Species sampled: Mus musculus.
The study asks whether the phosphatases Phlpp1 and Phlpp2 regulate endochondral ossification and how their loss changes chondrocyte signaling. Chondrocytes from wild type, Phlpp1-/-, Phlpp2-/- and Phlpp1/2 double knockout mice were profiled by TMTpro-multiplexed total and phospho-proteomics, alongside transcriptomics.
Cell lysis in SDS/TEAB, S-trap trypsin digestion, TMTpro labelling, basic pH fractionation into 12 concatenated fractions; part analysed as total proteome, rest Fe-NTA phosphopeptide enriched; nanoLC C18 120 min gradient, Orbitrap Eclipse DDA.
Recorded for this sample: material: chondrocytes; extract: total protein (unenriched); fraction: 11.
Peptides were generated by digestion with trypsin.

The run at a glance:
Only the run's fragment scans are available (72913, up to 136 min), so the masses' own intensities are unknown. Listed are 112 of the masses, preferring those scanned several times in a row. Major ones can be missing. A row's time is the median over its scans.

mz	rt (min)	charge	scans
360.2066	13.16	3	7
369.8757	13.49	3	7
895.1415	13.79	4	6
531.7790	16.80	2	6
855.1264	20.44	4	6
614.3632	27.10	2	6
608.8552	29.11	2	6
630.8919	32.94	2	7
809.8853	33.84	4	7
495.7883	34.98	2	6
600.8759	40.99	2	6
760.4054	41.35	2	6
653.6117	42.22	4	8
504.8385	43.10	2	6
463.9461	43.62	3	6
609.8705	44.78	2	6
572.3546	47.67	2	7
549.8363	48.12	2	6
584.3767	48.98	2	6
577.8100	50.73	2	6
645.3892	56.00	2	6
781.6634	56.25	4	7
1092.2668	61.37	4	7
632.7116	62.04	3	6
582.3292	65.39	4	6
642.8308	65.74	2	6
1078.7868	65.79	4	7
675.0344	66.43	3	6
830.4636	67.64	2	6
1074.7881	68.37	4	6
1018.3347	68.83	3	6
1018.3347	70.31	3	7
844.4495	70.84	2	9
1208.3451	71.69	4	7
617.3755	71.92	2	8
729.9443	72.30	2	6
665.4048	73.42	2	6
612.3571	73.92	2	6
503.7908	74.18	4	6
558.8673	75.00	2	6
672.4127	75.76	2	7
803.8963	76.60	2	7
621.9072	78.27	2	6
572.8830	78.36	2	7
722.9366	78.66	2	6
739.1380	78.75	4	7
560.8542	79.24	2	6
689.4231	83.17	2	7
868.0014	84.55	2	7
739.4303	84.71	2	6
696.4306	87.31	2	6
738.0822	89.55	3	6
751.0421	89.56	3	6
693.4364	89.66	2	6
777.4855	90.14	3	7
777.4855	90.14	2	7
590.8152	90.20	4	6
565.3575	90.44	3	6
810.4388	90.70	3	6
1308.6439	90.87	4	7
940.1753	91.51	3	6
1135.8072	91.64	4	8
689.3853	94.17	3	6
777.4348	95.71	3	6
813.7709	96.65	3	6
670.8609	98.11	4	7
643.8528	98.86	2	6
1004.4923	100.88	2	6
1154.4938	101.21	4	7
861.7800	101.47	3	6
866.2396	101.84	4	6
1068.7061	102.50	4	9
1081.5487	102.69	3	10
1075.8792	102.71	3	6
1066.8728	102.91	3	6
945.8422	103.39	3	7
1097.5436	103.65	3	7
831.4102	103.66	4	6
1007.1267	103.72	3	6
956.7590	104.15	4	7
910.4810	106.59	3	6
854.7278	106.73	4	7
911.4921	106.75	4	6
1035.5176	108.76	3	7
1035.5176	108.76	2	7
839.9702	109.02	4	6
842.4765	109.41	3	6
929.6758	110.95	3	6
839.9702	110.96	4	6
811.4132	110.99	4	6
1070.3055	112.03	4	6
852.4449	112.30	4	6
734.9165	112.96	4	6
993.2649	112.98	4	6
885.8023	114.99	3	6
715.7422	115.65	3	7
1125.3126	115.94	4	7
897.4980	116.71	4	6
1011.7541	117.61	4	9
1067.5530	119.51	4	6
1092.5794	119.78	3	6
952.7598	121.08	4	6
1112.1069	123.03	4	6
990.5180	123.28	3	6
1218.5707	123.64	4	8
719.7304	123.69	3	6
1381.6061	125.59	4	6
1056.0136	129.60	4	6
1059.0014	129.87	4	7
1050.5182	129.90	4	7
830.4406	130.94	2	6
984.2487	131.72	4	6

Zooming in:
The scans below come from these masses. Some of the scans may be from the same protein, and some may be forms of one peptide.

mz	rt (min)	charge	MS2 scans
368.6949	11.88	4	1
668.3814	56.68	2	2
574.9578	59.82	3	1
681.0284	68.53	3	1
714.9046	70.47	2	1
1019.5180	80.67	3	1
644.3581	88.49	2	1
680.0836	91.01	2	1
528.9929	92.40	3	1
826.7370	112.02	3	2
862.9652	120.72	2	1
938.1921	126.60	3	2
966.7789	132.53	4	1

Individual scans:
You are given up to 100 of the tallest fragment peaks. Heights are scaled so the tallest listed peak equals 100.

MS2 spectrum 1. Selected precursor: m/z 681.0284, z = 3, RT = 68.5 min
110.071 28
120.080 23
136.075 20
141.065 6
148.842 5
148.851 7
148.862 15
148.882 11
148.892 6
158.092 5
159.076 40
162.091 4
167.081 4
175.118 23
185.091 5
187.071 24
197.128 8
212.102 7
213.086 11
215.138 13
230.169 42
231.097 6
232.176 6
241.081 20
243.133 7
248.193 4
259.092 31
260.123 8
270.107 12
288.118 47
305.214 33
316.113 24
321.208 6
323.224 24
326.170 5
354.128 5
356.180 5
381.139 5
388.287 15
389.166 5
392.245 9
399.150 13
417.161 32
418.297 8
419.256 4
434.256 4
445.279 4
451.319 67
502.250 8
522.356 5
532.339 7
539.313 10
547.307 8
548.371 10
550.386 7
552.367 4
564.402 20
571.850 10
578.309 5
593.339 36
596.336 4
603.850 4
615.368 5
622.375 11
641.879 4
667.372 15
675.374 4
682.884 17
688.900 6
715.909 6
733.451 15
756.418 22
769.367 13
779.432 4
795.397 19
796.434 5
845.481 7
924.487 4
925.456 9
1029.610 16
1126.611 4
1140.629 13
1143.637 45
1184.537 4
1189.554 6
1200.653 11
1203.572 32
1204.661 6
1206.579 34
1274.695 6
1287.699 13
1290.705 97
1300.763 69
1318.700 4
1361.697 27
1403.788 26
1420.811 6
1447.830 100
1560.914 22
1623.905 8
Shortlist:
#1 TGEEIFGTIGM[Oxidation]RPNAK[TMTpro] 99%
From: Protein arginine N-methyltransferase 1 (Prmt1, Q9JIF0)
Fragment assignments: y_1 at 451.319, y_2 at 522.356, y_4 at 733.451, y_5++ at 445.279, y_7++ at 547.307, y_8++ at 603.850, y_10++ at 682.884, y_11++ at 756.418, b_2 at 159.076, b_3 at 288.118, b_4 at 417.161, y_7-CH4SO at 1029.610, y_8-CH4SO++ at 571.850, y_9-NH3 at 1290.705, y_10-CH4SO at 1300.763, y_11-CH4SO at 1447.830, y_12-CH4SO at 1560.914, b_2-H2O at 141.065, b_3-H2O at 270.107, b_4-H2O at 399.150, a_3 at 260.123, a_4 at 389.166, internal-GEE at 316.113, imm(F) at 120.080, cleaved tag at 305.214

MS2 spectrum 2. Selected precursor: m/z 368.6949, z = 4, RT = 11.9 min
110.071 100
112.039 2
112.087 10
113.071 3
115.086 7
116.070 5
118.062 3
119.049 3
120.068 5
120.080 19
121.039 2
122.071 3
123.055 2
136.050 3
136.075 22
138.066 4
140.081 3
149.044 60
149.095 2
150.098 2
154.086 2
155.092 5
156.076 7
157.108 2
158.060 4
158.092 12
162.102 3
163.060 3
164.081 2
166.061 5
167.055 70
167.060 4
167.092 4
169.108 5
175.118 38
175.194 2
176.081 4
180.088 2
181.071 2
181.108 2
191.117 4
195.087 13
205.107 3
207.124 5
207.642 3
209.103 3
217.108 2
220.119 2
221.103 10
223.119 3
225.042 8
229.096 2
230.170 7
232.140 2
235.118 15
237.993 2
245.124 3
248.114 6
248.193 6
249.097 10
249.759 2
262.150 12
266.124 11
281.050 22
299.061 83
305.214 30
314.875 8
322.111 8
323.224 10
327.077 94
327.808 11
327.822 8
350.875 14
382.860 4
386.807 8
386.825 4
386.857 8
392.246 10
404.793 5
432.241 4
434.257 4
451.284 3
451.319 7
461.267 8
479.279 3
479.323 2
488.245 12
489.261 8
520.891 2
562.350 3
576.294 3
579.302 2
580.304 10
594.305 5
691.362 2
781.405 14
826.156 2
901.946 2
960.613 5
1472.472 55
Shortlist:
#1 [TMTpro]-SSDPHRPESR 99%
From: Zinc finger protein 318 (Znf318, Q99PP2)
Fragment assignments: y_1 at 175.118, y_2 at 262.150, y_4 at 488.245, y_6 at 781.405, b_1 at 392.246, b_2 at 479.279, b_3 at 594.305, b_4 at 691.362, y_1-H2O at 157.108, y_1-NH3 at 158.092, y_2-NH3 at 245.124, b_2-H2O at 461.267, b_3-H2O at 576.294, a_2 at 451.284, imm(H) at 110.071, imm(R-NH3) at 112.087, cleaved tag at 305.214

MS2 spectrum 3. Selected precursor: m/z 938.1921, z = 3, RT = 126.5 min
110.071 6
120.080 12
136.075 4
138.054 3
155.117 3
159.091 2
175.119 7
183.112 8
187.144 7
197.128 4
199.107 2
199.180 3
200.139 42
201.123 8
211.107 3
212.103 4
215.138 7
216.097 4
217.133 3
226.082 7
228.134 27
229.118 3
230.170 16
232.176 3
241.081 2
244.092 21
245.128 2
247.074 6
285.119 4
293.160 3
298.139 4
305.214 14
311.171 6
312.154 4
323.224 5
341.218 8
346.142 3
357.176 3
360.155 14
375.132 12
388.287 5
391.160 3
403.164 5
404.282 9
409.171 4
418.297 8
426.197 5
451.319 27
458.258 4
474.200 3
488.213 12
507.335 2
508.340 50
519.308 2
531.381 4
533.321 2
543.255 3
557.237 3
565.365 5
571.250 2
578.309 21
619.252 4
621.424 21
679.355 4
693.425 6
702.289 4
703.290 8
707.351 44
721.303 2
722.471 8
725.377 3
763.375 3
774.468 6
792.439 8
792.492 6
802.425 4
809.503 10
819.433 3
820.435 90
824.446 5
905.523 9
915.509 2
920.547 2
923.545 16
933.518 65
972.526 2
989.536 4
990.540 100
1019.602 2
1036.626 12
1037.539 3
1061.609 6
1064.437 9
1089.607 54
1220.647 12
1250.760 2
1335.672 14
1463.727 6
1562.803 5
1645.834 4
Shortlist:
#1 [TMTpro]-GTDELLGVMDQVTIINSTLGK[TMTpro] 99%
From: 2-amino-3-ketobutyrate coenzyme A ligase, mitochondrial (Gcat, O88986)
Fragment assignments: y_1 at 451.319, y_2 at 508.340, y_3 at 621.424, y_4 at 722.471, y_5 at 809.503, y_6 at 923.545, y_7 at 1036.626, y_9 at 1250.760, b_3 at 578.309, b_4 at 707.351, b_5 at 820.435, b_6 at 933.518, b_7 at 990.540, b_8 at 1089.607, b_9 at 1220.647, b_10 at 1335.672, b_11 at 1463.727, b_12 at 1562.803, y_7-NH3 at 1019.602, b_5-H2O at 802.425, b_6-H2O at 915.509, b_7-H2O at 972.526, b_13-H2O at 1645.834, a_4 at 679.355, a_5 at 792.439, a_6 at 905.523, a_8 at 1061.609, internal-VT-H2O at 183.112, internal-TI-CO at 187.144, internal-TI-H2O at 197.128, internal-QV-CO at 200.139, internal-VT at 201.123, internal-TI at 215.138, internal-DQ-CO at 216.097, internal-QV at 228.134, internal-DQ at 244.092, internal-MD at 247.074, internal-IIN at 341.218, internal-VMD at 346.142, internal-MDQ at 375.132, internal-GVMD at 403.164, internal-VMDQ at 474.200, cleaved tag at 305.214

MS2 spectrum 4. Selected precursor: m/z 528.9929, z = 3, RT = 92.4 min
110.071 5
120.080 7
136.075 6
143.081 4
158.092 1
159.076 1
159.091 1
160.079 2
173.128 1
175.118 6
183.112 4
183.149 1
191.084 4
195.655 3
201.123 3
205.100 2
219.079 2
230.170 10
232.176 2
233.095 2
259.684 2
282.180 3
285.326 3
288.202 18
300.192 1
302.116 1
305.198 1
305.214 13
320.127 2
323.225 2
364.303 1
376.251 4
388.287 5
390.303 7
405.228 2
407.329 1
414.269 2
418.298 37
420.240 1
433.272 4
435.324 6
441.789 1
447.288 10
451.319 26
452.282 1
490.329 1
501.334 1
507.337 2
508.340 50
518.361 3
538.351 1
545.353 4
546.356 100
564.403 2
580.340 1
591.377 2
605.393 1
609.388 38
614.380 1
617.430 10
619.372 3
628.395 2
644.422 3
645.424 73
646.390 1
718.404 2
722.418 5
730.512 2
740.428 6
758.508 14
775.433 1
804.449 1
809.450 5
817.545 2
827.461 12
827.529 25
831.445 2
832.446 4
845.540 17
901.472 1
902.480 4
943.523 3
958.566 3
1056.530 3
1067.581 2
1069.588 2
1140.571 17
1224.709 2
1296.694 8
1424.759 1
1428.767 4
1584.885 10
Shortlist:
#1 [TMTpro]-IQVLSMTGK[TMTpro] 99%
From: Mitochondrial ornithine transporter 1 (Slc25a15, Q9WVD5)
Fragment assignments: y_1 at 451.319, y_2 at 508.340, y_3 at 609.388, y_3++ at 305.198, y_4 at 740.428, y_5 at 827.461, b_1 at 418.298, b_2 at 546.356, b_3 at 645.424, b_4 at 758.508, b_5 at 845.540, y_2-H2O at 490.329, y_3-H2O at 591.377, y_4-H2O at 722.418, y_5-H2O at 809.450, y_5-H2O++ at 405.228, b_3-NH3 at 628.395, b_5-H2O at 827.529, b_6-H2O at 958.566, a_1 at 390.303, a_2 at 518.361, a_3 at 617.430, a_4 at 730.512, a_5 at 817.545, internal-TG at 159.076, internal-LS-CO at 173.128, internal-LS-H2O at 183.112, internal-SM-CO at 191.084, internal-LS at 201.123, internal-MT-CO at 205.100, internal-SM at 219.079, internal-MT at 233.095, internal-VLS-H2O at 282.180, internal-VLS at 300.192, internal-SMT-H2O at 302.116, internal-SMT at 320.127, cleaved tag at 305.214

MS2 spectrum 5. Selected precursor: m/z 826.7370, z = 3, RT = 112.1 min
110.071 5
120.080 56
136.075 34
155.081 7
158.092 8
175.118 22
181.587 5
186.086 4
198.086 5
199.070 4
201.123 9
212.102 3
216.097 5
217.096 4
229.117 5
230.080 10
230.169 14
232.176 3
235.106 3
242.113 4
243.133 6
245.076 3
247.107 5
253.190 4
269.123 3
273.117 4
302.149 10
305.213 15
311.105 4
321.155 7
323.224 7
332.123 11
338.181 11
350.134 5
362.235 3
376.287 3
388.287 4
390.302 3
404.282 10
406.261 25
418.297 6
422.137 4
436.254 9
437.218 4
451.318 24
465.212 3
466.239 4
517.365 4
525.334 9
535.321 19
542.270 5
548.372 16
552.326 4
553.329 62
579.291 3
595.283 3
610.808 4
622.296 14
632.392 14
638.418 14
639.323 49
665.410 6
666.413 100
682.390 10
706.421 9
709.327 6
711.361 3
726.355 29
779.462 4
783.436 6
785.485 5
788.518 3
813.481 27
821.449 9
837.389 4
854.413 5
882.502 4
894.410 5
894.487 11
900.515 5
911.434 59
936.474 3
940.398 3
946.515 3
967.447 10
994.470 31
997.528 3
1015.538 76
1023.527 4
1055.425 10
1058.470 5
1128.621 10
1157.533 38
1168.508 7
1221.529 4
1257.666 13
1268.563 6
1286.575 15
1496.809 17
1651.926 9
Shortlist:
#1 [TMTpro]-TFIFSDLEYM[Oxidation]GQSPGFYR 99%
From: Tryptophan--tRNA ligase, cytoplasmic (Wars1, P32921)
Fragment assignments: y_1 at 175.118, y_2 at 338.181, y_4 at 542.270, y_5 at 639.323, y_6 at 726.355, y_7 at 854.413, y_8 at 911.434, y_9 at 1058.470, y_10 at 1221.529, b_1 at 406.261, b_2 at 553.329, b_3 at 666.413, b_4 at 813.481, b_5 at 900.515, b_6 at 1015.538, b_7 at 1128.621, b_8 at 1257.666, y_1-NH3 at 158.092, y_2-NH3 at 321.155, y_5-NH3 at 622.296, y_6-NH3 at 709.327, y_7-NH3 at 837.389, y_8-NH3 at 894.410, y_9-CH4SO at 994.470, y_10-CH4SO at 1157.533, y_11-CH4SO at 1286.575, b_2-H2O at 535.321, b_5-H2O at 882.502, b_6-H2O at 997.528, a_2 at 525.334, a_3 at 638.418, a_4 at 785.485, internal-PG at 155.081, internal-GQ at 186.086, internal-QS-H2O at 198.086, internal-DL-CO at 201.123, internal-QS at 216.097, internal-FS-H2O at 217.096, internal-DL at 229.117, internal-FS at 235.106, internal-SPG at 242.113, internal-LE at 243.133, internal-GQS at 273.117, internal-PGF at 302.149, internal-YM[Oxidation] at 311.105, internal-FSD-H2O at 332.123, internal-FSD at 350.134, internal-PGFY at 465.212, imm(F) at 120.080, imm(Y) at 136.075, cleaved tag at 305.213

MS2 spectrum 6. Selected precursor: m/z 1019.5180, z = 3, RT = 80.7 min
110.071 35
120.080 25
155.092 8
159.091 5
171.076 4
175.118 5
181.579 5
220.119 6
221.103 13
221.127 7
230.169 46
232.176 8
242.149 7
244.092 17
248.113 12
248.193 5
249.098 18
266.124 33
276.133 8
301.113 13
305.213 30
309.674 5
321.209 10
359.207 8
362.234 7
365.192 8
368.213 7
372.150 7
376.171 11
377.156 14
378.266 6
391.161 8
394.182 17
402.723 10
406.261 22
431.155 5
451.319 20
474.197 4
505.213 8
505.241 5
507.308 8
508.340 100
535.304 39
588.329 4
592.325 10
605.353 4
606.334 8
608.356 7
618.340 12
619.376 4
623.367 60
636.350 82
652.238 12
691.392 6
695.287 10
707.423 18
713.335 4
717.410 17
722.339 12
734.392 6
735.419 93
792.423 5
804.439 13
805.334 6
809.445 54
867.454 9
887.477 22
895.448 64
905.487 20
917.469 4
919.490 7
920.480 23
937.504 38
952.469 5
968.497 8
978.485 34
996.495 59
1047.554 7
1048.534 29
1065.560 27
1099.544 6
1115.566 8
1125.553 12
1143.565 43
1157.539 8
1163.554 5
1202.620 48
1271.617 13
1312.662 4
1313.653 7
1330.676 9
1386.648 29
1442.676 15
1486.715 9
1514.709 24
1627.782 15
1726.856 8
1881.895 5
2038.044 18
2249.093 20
Shortlist:
#1 [TMTpro]-TETVC[Carbamidomethyl]TFQDGALVQHQQWDGK[TMTpro] 99%
From: Fatty acid-binding protein 5 (Fabp5, Q05816)
Fragment assignments: y_1 at 451.319, y_2 at 508.340, y_3 at 623.367, y_4 at 809.445, y_5 at 937.504, y_6 at 1065.560, y_7 at 1202.620, y_8 at 1330.676, b_1 at 406.261, b_2 at 535.304, b_3 at 636.350, b_4 at 735.419, b_5 at 895.448, b_6 at 996.495, b_7 at 1143.565, b_8 at 1271.617, b_9 at 1386.648, b_11 at 1514.709, b_12 at 1627.782, b_13 at 1726.856, y_3-H2O at 605.353, y_3-NH3 at 606.334, y_4-NH3 at 792.423, y_5-H2O at 919.490, y_5-NH3 at 920.480, y_6-H2O at 1047.554, y_6-NH3 at 1048.534, y_8-H2O at 1312.662, y_8-NH3 at 1313.653, b_3-H2O at 618.340, b_4-H2O at 717.410, b_6-H2O at 978.485, b_7-H2O at 1125.553, a_1 at 378.266, a_2 at 507.308, a_3 at 608.356, a_4 at 707.423, a_5 at 867.454, a_6 at 968.497, a_7 at 1115.566, a_11 at 1486.715, internal-GAL at 242.149, internal-QD at 244.092, internal-QH at 266.124, internal-FQ at 276.133, internal-QDG at 301.113, internal-VQH at 365.192, internal-QDGA at 372.150, internal-FQD at 391.161, internal-QHQ at 394.182, imm(H) at 110.071, imm(F) at 120.080, imm(W) at 159.091, cleaved tag at 305.213

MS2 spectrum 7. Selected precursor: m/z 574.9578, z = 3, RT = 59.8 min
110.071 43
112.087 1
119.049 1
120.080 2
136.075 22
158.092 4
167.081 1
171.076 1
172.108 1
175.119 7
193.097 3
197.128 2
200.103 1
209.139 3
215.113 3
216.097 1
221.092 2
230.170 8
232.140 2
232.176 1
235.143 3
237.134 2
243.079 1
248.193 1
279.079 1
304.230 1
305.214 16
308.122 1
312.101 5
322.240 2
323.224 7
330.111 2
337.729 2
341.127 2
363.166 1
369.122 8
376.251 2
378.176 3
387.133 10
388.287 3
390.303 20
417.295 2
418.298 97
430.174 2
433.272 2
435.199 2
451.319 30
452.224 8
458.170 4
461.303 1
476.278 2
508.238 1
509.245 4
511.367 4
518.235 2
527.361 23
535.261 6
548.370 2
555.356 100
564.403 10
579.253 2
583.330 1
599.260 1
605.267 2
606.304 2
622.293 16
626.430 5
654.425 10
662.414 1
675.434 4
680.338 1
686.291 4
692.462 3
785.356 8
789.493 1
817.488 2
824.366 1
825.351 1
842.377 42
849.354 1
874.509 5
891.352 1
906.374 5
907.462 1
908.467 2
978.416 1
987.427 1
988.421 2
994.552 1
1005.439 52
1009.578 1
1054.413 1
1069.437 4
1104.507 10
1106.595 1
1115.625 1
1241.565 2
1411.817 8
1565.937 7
Shortlist:
#1 [TMTpro]-IHVYGYSM[Oxidation]GYGR 99%
From: 14 kDa phosphohistidine phosphatase (Phpt1, Q9DAK9)
Fragment assignments: y_1 at 175.119, y_2 at 232.140, y_4 at 452.224, y_5 at 599.260, y_6 at 686.291, y_7 at 849.354, y_8 at 906.374, y_9 at 1069.437, b_1 at 418.298, b_2 at 555.356, b_3 at 654.425, b_4 at 817.488, b_5 at 874.509, y_1-NH3 at 158.092, y_2-NH3 at 215.113, y_3-NH3 at 378.176, y_4-NH3 at 435.199, y_5-CH4SO at 535.261, y_6-CH4SO at 622.293, y_7-CH4SO at 785.356, y_8-CH4SO at 842.377, y_9-CH4SO at 1005.439, y_10-CH4SO at 1104.507, y_11-CH4SO at 1241.565, b_7-H2O at 1106.595, a_1 at 390.303, a_2 at 527.361, a_3 at 626.430, a_4 at 789.493, internal-YG-CO at 193.097, internal-HV-CO at 209.139, internal-YG at 221.092, internal-HV at 237.134, internal-GYS at 308.122, imm(H) at 110.071, imm(R-NH3) at 112.087, imm(Y) at 136.075, cleaved tag at 305.214

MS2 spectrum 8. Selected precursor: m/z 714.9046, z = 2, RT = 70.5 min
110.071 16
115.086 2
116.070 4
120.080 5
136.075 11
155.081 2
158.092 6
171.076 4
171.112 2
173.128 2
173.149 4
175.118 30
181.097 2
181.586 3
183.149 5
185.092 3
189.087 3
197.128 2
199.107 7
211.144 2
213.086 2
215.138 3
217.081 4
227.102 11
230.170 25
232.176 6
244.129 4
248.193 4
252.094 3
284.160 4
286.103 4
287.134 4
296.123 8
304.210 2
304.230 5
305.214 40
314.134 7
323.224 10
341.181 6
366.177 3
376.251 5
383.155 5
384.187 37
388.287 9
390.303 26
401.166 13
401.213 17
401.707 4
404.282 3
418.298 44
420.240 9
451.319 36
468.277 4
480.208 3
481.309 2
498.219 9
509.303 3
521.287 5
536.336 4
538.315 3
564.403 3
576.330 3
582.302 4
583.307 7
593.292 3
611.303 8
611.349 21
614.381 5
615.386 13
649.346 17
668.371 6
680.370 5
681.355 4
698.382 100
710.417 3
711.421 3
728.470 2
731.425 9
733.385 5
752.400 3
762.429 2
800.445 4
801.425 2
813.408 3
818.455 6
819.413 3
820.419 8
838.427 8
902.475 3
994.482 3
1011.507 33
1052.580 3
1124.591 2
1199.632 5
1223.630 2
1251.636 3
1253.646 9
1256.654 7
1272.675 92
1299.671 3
Shortlist:
#1 [TMTpro]-LPTDSPIPER 99%
From: Exostosin-2 (Ext2, P70428)
Fragment assignments: y_1 at 175.118, y_3 at 401.213, y_5 at 611.349, y_6 at 698.382, y_7 at 813.408, y_9 at 1011.507, b_1 at 418.298, b_4 at 731.425, b_5 at 818.455, y_1-NH3 at 158.092, y_2-NH3 at 287.134, y_3-NH3 at 384.187, y_6-H2O at 680.370, y_6-NH3 at 681.355, y_6-NH3++ at 341.181, y_9-NH3 at 994.482, b_5-H2O at 800.445, a_1 at 390.303, internal-PTD-H2O at 296.123, internal-PTD at 314.134, internal-PTDS at 401.166, internal-PTDSP at 498.219, internal-PTDSPI at 611.303, cleaved tag at 305.214

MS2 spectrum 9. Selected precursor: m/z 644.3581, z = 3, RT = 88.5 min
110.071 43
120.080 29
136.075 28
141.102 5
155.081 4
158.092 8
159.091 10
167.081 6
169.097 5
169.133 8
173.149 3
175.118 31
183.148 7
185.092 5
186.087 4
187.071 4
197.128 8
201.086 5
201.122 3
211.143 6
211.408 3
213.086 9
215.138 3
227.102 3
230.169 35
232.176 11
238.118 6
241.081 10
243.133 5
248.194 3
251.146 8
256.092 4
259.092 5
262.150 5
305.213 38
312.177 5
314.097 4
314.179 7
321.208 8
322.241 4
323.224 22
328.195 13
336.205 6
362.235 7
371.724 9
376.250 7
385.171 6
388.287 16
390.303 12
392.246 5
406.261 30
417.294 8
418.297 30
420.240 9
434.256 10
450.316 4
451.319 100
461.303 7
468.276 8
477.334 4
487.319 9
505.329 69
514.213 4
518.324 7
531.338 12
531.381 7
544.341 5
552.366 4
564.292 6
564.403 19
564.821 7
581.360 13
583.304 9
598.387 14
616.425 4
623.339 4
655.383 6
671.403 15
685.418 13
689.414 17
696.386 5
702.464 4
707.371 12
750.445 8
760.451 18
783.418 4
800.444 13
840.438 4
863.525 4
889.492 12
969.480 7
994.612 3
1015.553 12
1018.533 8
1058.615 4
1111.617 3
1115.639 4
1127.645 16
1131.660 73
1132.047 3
Shortlist:
#1 [TMTpro]-TVPSAEELDSFK[TMTpro] 99%
From: Nucleolar and spindle-associated protein 1 (Nusap1, Q9ERH4)
Fragment assignments: y_1 at 451.319, y_2 at 598.387, y_3 at 685.418, y_4 at 800.444, b_1 at 406.261, b_2 at 505.329, b_4 at 689.414, b_5 at 760.451, b_6 at 889.492, b_7 at 1018.533, y_2-NH3 at 581.360, y_4-NH3 at 783.418, b_2-H2O at 487.319, b_4-H2O at 671.403, a_2 at 477.334, internal-PSAE at 385.171, internal-PSAEE at 514.213, imm(F) at 120.080, cleaved tag at 305.213

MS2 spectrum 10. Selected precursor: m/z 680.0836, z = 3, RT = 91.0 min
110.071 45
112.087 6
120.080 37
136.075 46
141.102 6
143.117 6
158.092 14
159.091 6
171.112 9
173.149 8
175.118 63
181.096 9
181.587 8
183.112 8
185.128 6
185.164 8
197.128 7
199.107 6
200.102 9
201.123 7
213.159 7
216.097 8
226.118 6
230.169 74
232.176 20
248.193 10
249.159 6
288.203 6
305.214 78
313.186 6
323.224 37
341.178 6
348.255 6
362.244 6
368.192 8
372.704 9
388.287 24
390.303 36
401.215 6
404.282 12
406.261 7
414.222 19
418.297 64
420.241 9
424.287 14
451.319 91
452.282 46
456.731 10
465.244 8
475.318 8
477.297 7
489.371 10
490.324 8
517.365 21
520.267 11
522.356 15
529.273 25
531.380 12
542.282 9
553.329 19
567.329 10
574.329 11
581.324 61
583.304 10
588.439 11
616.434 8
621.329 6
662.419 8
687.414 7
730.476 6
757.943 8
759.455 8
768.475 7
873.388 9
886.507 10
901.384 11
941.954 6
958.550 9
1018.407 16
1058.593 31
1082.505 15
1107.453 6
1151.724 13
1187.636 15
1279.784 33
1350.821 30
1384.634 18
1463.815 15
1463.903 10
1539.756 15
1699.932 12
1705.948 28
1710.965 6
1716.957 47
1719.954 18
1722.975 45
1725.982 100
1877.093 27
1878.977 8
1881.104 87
Shortlist:
#1 [TMTpro]-IK[TMTpro]ETAQALAQLSR isolated at M+1 99%
From: Exostosin-2 (Ext2, P70428)
Fragment assignments: y_1 at 175.118, y_5 at 574.329, y_6 at 687.414, y_8 at 886.507, y_10 at 1058.593, y_11 at 1187.636, b_1 at 418.297, b_3++ at 490.324, b_5 at 1151.724, b_6 at 1279.784, b_7 at 1350.821, b_8 at 1463.903, y_1-NH3 at 158.092, b_9-NH3++ at 759.455, a_1 at 390.303, imm(R-NH3) at 112.087, cleaved tag at 305.214

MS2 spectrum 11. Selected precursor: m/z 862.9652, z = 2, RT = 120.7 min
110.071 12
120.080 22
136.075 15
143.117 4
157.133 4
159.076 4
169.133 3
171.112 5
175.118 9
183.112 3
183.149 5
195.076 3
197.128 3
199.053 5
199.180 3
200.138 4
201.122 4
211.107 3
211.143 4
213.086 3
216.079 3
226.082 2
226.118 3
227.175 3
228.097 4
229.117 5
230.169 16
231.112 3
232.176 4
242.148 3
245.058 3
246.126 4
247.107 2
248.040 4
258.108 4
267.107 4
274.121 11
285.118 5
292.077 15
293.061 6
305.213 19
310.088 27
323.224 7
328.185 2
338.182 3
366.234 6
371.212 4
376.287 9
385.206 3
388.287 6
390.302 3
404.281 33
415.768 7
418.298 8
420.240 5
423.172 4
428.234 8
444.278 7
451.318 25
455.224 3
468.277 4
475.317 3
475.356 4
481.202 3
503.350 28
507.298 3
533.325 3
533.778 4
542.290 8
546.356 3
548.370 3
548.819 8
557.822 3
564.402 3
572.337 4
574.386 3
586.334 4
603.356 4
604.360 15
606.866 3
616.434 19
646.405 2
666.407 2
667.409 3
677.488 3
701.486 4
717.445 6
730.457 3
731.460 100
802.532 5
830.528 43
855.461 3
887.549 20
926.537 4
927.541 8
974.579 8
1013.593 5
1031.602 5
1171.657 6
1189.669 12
Shortlist:
#1 [TMTpro]-VVLDVGSGTGILC[Carbamidomethyl]M 99%
From: Protein arginine N-methyltransferase 1 (Prmt1, Q9JIF0)
Fragment assignments: y_2 at 310.088, y_3 at 423.172, b_1 at 404.281, b_2 at 503.350, b_3 at 616.434, b_4 at 731.460, b_5 at 830.528, b_6 at 887.549, b_7 at 974.579, b_8 at 1031.602, b_10 at 1189.669, y_2-H2O at 292.077, b_8-H2O at 1013.593, b_10-H2O at 1171.657, a_1 at 376.287, a_2 at 475.356, a_5 at 802.532, internal-GI-CO at 143.117, internal-GT at 159.076, internal-GI at 171.112, internal-IL-CO at 199.180, internal-LD-CO at 201.122, internal-IL at 227.175, internal-LD at 229.117, internal-LC[Carbamidomethyl]-CO at 246.126, internal-LC[Carbamidomethyl] at 274.121, internal-VLD at 328.185, internal-LDVG at 385.206, cleaved tag at 305.213

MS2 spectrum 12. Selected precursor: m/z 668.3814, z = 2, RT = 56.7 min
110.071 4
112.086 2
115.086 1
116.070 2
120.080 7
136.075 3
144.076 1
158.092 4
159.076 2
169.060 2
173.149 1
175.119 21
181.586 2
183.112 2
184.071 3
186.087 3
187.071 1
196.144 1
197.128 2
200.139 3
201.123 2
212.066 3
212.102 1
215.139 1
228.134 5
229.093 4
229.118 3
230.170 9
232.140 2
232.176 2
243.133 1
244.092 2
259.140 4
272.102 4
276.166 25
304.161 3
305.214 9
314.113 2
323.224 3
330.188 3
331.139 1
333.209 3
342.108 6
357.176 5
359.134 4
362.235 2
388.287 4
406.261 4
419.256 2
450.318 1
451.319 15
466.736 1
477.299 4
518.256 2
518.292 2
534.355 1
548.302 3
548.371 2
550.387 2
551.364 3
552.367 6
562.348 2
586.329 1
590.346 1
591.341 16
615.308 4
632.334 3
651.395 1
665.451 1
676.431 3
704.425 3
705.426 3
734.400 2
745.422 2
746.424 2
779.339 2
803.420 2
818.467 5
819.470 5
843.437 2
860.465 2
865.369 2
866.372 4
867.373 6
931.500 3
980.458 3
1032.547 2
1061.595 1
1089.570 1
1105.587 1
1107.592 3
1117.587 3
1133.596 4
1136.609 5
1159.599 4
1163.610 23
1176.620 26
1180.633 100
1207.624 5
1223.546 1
Shortlist:
#1 [TMTpro]-TANINLETR 99%
From: Cleavage and polyadenylation specificity factor subunit 3 (Cpsf3, Q9QXK7)
Fragment assignments: y_1 at 175.119, y_2 at 276.166, y_4 at 518.292, y_5 at 632.334, y_6 at 745.422, b_1 at 406.261, b_2 at 477.299, b_3 at 591.341, b_4 at 704.425, b_5 at 818.467, y_1-NH3 at 158.092, y_2-NH3 at 259.140, y_5-NH3 at 615.308, a_4 at 676.431, imm(R-NH3) at 112.086, cleaved tag at 305.214

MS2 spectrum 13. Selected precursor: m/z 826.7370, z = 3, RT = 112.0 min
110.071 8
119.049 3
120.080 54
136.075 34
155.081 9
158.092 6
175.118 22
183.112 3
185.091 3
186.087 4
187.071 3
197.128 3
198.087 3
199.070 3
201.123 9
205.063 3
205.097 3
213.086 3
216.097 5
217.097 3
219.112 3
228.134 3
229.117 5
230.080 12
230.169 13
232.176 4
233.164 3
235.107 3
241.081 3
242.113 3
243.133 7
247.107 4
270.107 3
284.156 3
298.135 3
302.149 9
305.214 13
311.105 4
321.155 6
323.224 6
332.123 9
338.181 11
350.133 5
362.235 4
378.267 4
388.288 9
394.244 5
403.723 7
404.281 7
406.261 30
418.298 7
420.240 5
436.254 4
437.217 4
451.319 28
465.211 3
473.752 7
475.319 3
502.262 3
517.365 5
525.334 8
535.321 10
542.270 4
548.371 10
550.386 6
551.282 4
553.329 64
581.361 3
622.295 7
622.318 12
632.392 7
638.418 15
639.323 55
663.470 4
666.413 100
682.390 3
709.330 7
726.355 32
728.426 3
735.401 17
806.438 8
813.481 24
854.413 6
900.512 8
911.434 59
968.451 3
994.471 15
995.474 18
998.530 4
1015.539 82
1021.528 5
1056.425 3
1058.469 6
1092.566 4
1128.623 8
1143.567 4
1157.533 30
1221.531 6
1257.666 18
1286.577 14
Same precursor as scan 5 and at about the same time. The peaks in common include that scan's y_2, y_4, y_5, y_6, y_7, y_8, y_9 and y_10.
Shortlist:
#1 [TMTpro]-TFIFSDLEYM[Oxidation]GQSPGFYR 99%
From: Tryptophan--tRNA ligase, cytoplasmic (Wars1, P32921)
Fragment assignments: y_1 at 175.118, y_2 at 338.181, y_4 at 542.270, y_5 at 639.323, y_6 at 726.355, y_7 at 854.413, y_8 at 911.434, y_9 at 1058.469, y_10 at 1221.531, b_1 at 406.261, b_2 at 553.329, b_3 at 666.413, b_4 at 813.481, b_5 at 900.512, b_6 at 1015.539, b_7 at 1128.623, b_8 at 1257.666, y_1-NH3 at 158.092, y_2-NH3 at 321.155, y_5-NH3 at 622.295, y_6-NH3 at 709.330, y_9-CH4SO at 994.471, y_10-CH4SO at 1157.533, y_11-CH4SO at 1286.577, b_2-H2O at 535.321, a_1 at 378.267, a_2 at 525.334, a_3 at 638.418, internal-PG at 155.081, internal-SP at 185.091, internal-GQ at 186.087, internal-QS-H2O at 198.087, internal-DL-CO at 201.123, internal-M[Oxidation]G at 205.063, internal-GF at 205.097, internal-QS at 216.097, internal-FS-H2O at 217.097, internal-DL at 229.117, internal-FS at 235.107, internal-SPG at 242.113, internal-LE at 243.133, internal-PGF at 302.149, internal-YM[Oxidation] at 311.105, internal-FSD-H2O at 332.123, internal-FSD at 350.133, internal-PGFY at 465.211, imm(F) at 120.080, imm(Y) at 136.075, cleaved tag at 305.214, y_9-CH4SO M+1 at 995.474

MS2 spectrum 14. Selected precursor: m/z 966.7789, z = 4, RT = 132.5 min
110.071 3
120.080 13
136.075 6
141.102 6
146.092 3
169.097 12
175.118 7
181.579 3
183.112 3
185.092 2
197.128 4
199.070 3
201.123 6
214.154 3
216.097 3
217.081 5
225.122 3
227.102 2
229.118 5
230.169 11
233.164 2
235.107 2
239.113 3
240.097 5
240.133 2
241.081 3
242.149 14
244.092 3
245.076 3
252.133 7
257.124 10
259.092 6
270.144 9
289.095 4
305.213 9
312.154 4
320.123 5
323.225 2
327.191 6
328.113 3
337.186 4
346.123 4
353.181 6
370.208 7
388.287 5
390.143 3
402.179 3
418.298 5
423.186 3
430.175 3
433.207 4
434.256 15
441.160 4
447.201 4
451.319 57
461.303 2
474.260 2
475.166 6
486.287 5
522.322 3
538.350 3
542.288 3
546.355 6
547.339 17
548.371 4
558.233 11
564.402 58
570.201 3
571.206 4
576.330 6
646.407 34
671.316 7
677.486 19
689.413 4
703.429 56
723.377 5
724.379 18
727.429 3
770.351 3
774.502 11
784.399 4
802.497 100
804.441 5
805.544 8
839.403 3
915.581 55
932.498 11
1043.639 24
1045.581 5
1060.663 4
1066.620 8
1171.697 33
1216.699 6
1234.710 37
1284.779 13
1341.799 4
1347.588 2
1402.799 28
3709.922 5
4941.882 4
Shortlist:
#1 [TMTpro]-ELVGVLQQLGFDISEEEVTAPAPATC[Carbamidomethyl]QILK[TMTpro] 99%
From: Phospholysine phosphohistidine inorganic pyrophosphate phosphatase (Lhpp, Q9D7I5)
Fragment assignments: y_1 at 451.319, y_2 at 564.402, y_3 at 677.486, y_4 at 805.544, y_6 at 1066.620, y_8 at 1234.710, y_10 at 1402.799, b_1 at 434.256, b_2 at 547.339, b_3 at 646.407, b_4 at 703.429, b_5 at 802.497, b_6 at 915.581, b_7 at 1043.639, b_8 at 1171.697, b_9 at 1284.779, b_10 at 1341.799, y_8-H2O at 1216.699, a_5 at 774.502, internal-AP-CO at 141.102, internal-AP at 169.097, internal-IS-H2O at 183.112, internal-SE-H2O at 199.070, internal-IS at 201.123, internal-LQ-CO at 214.154, internal-SE at 217.081, internal-DI at 229.118, internal-APA at 240.133, internal-EE-H2O at 241.081, internal-LQ at 242.149, internal-TAP-H2O at 252.133, internal-QQ at 257.124, internal-EE at 259.092, internal-TAP at 270.144, internal-C[Carbamidomethyl]Q at 289.095, internal-GFD at 320.123, internal-SEE-H2O at 328.113, internal-APAP at 337.186, internal-SEE at 346.123, internal-LQQ at 370.208, internal-TC[Carbamidomethyl]Q at 390.143, internal-C[Carbamidomethyl]QI at 402.179, internal-PATC[Carbamidomethyl] at 430.175, internal-LGFD at 433.207, internal-SEEE at 475.166, internal-PATC[Carbamidomethyl]Q at 558.233, internal-PATC[Carbamidomethyl]QI at 671.316, imm(F) at 120.080, cleaved tag at 305.213

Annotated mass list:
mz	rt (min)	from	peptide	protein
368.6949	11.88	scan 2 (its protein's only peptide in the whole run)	[TMTpro]-SSDPHRPESR	Znf318 (rests on one peptide)
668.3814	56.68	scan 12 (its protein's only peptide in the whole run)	[TMTpro]-TANINLETR	Cpsf3 (rests on one peptide)
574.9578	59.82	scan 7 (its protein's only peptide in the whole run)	[TMTpro]-IHVYGYSM[Oxidation]GYGR	Phpt1 (rests on one peptide)
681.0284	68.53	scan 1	TGEEIFGTIGM[Oxidation]RPNAK[TMTpro]	Prmt1
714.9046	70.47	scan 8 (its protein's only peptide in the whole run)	[TMTpro]-LPTDSPIPER	Ext2 (rests on one peptide)
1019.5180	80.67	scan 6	[TMTpro]-TETVC[Carbamidomethyl]TFQDGALVQHQQWDGK[TMTpro]	Fabp5
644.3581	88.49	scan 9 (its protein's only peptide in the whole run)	[TMTpro]-TVPSAEELDSFK[TMTpro]	Nusap1 (rests on one peptide)
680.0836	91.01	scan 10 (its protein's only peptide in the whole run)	[TMTpro]-IK[TMTpro]ETAQALAQLSR isolated at M+1	Ext2 (rests on one peptide)
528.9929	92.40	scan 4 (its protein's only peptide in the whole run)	[TMTpro]-IQVLSMTGK[TMTpro]	Slc25a15 (rests on one peptide)
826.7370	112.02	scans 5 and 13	[TMTpro]-TFIFSDLEYM[Oxidation]GQSPGFYR	Wars1
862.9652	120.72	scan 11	[TMTpro]-VVLDVGSGTGILC[Carbamidomethyl]M	Prmt1
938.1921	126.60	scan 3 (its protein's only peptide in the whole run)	[TMTpro]-GTDELLGVMDQVTIINSTLGK[TMTpro]	Gcat (rests on one peptide)
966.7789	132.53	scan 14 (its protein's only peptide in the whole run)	[TMTpro]-ELVGVLQQLGFDISEEEVTAPAPATC[Carbamidomethyl]QILK[TMTpro]	Lhpp (rests on one peptide)

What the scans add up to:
- Scans 1 and 11: 2 peptides of Protein arginine N-methyltransferase 1 (Prmt1, Q9JIF0). These scans cover residues 91-104 and 327-342 of its 371 residues.
- Scans 8 and 10: 2 peptides of Exostosin-2 (Ext2, P70428). These scans cover residues 71-80 and 167-179 of its 718 residues.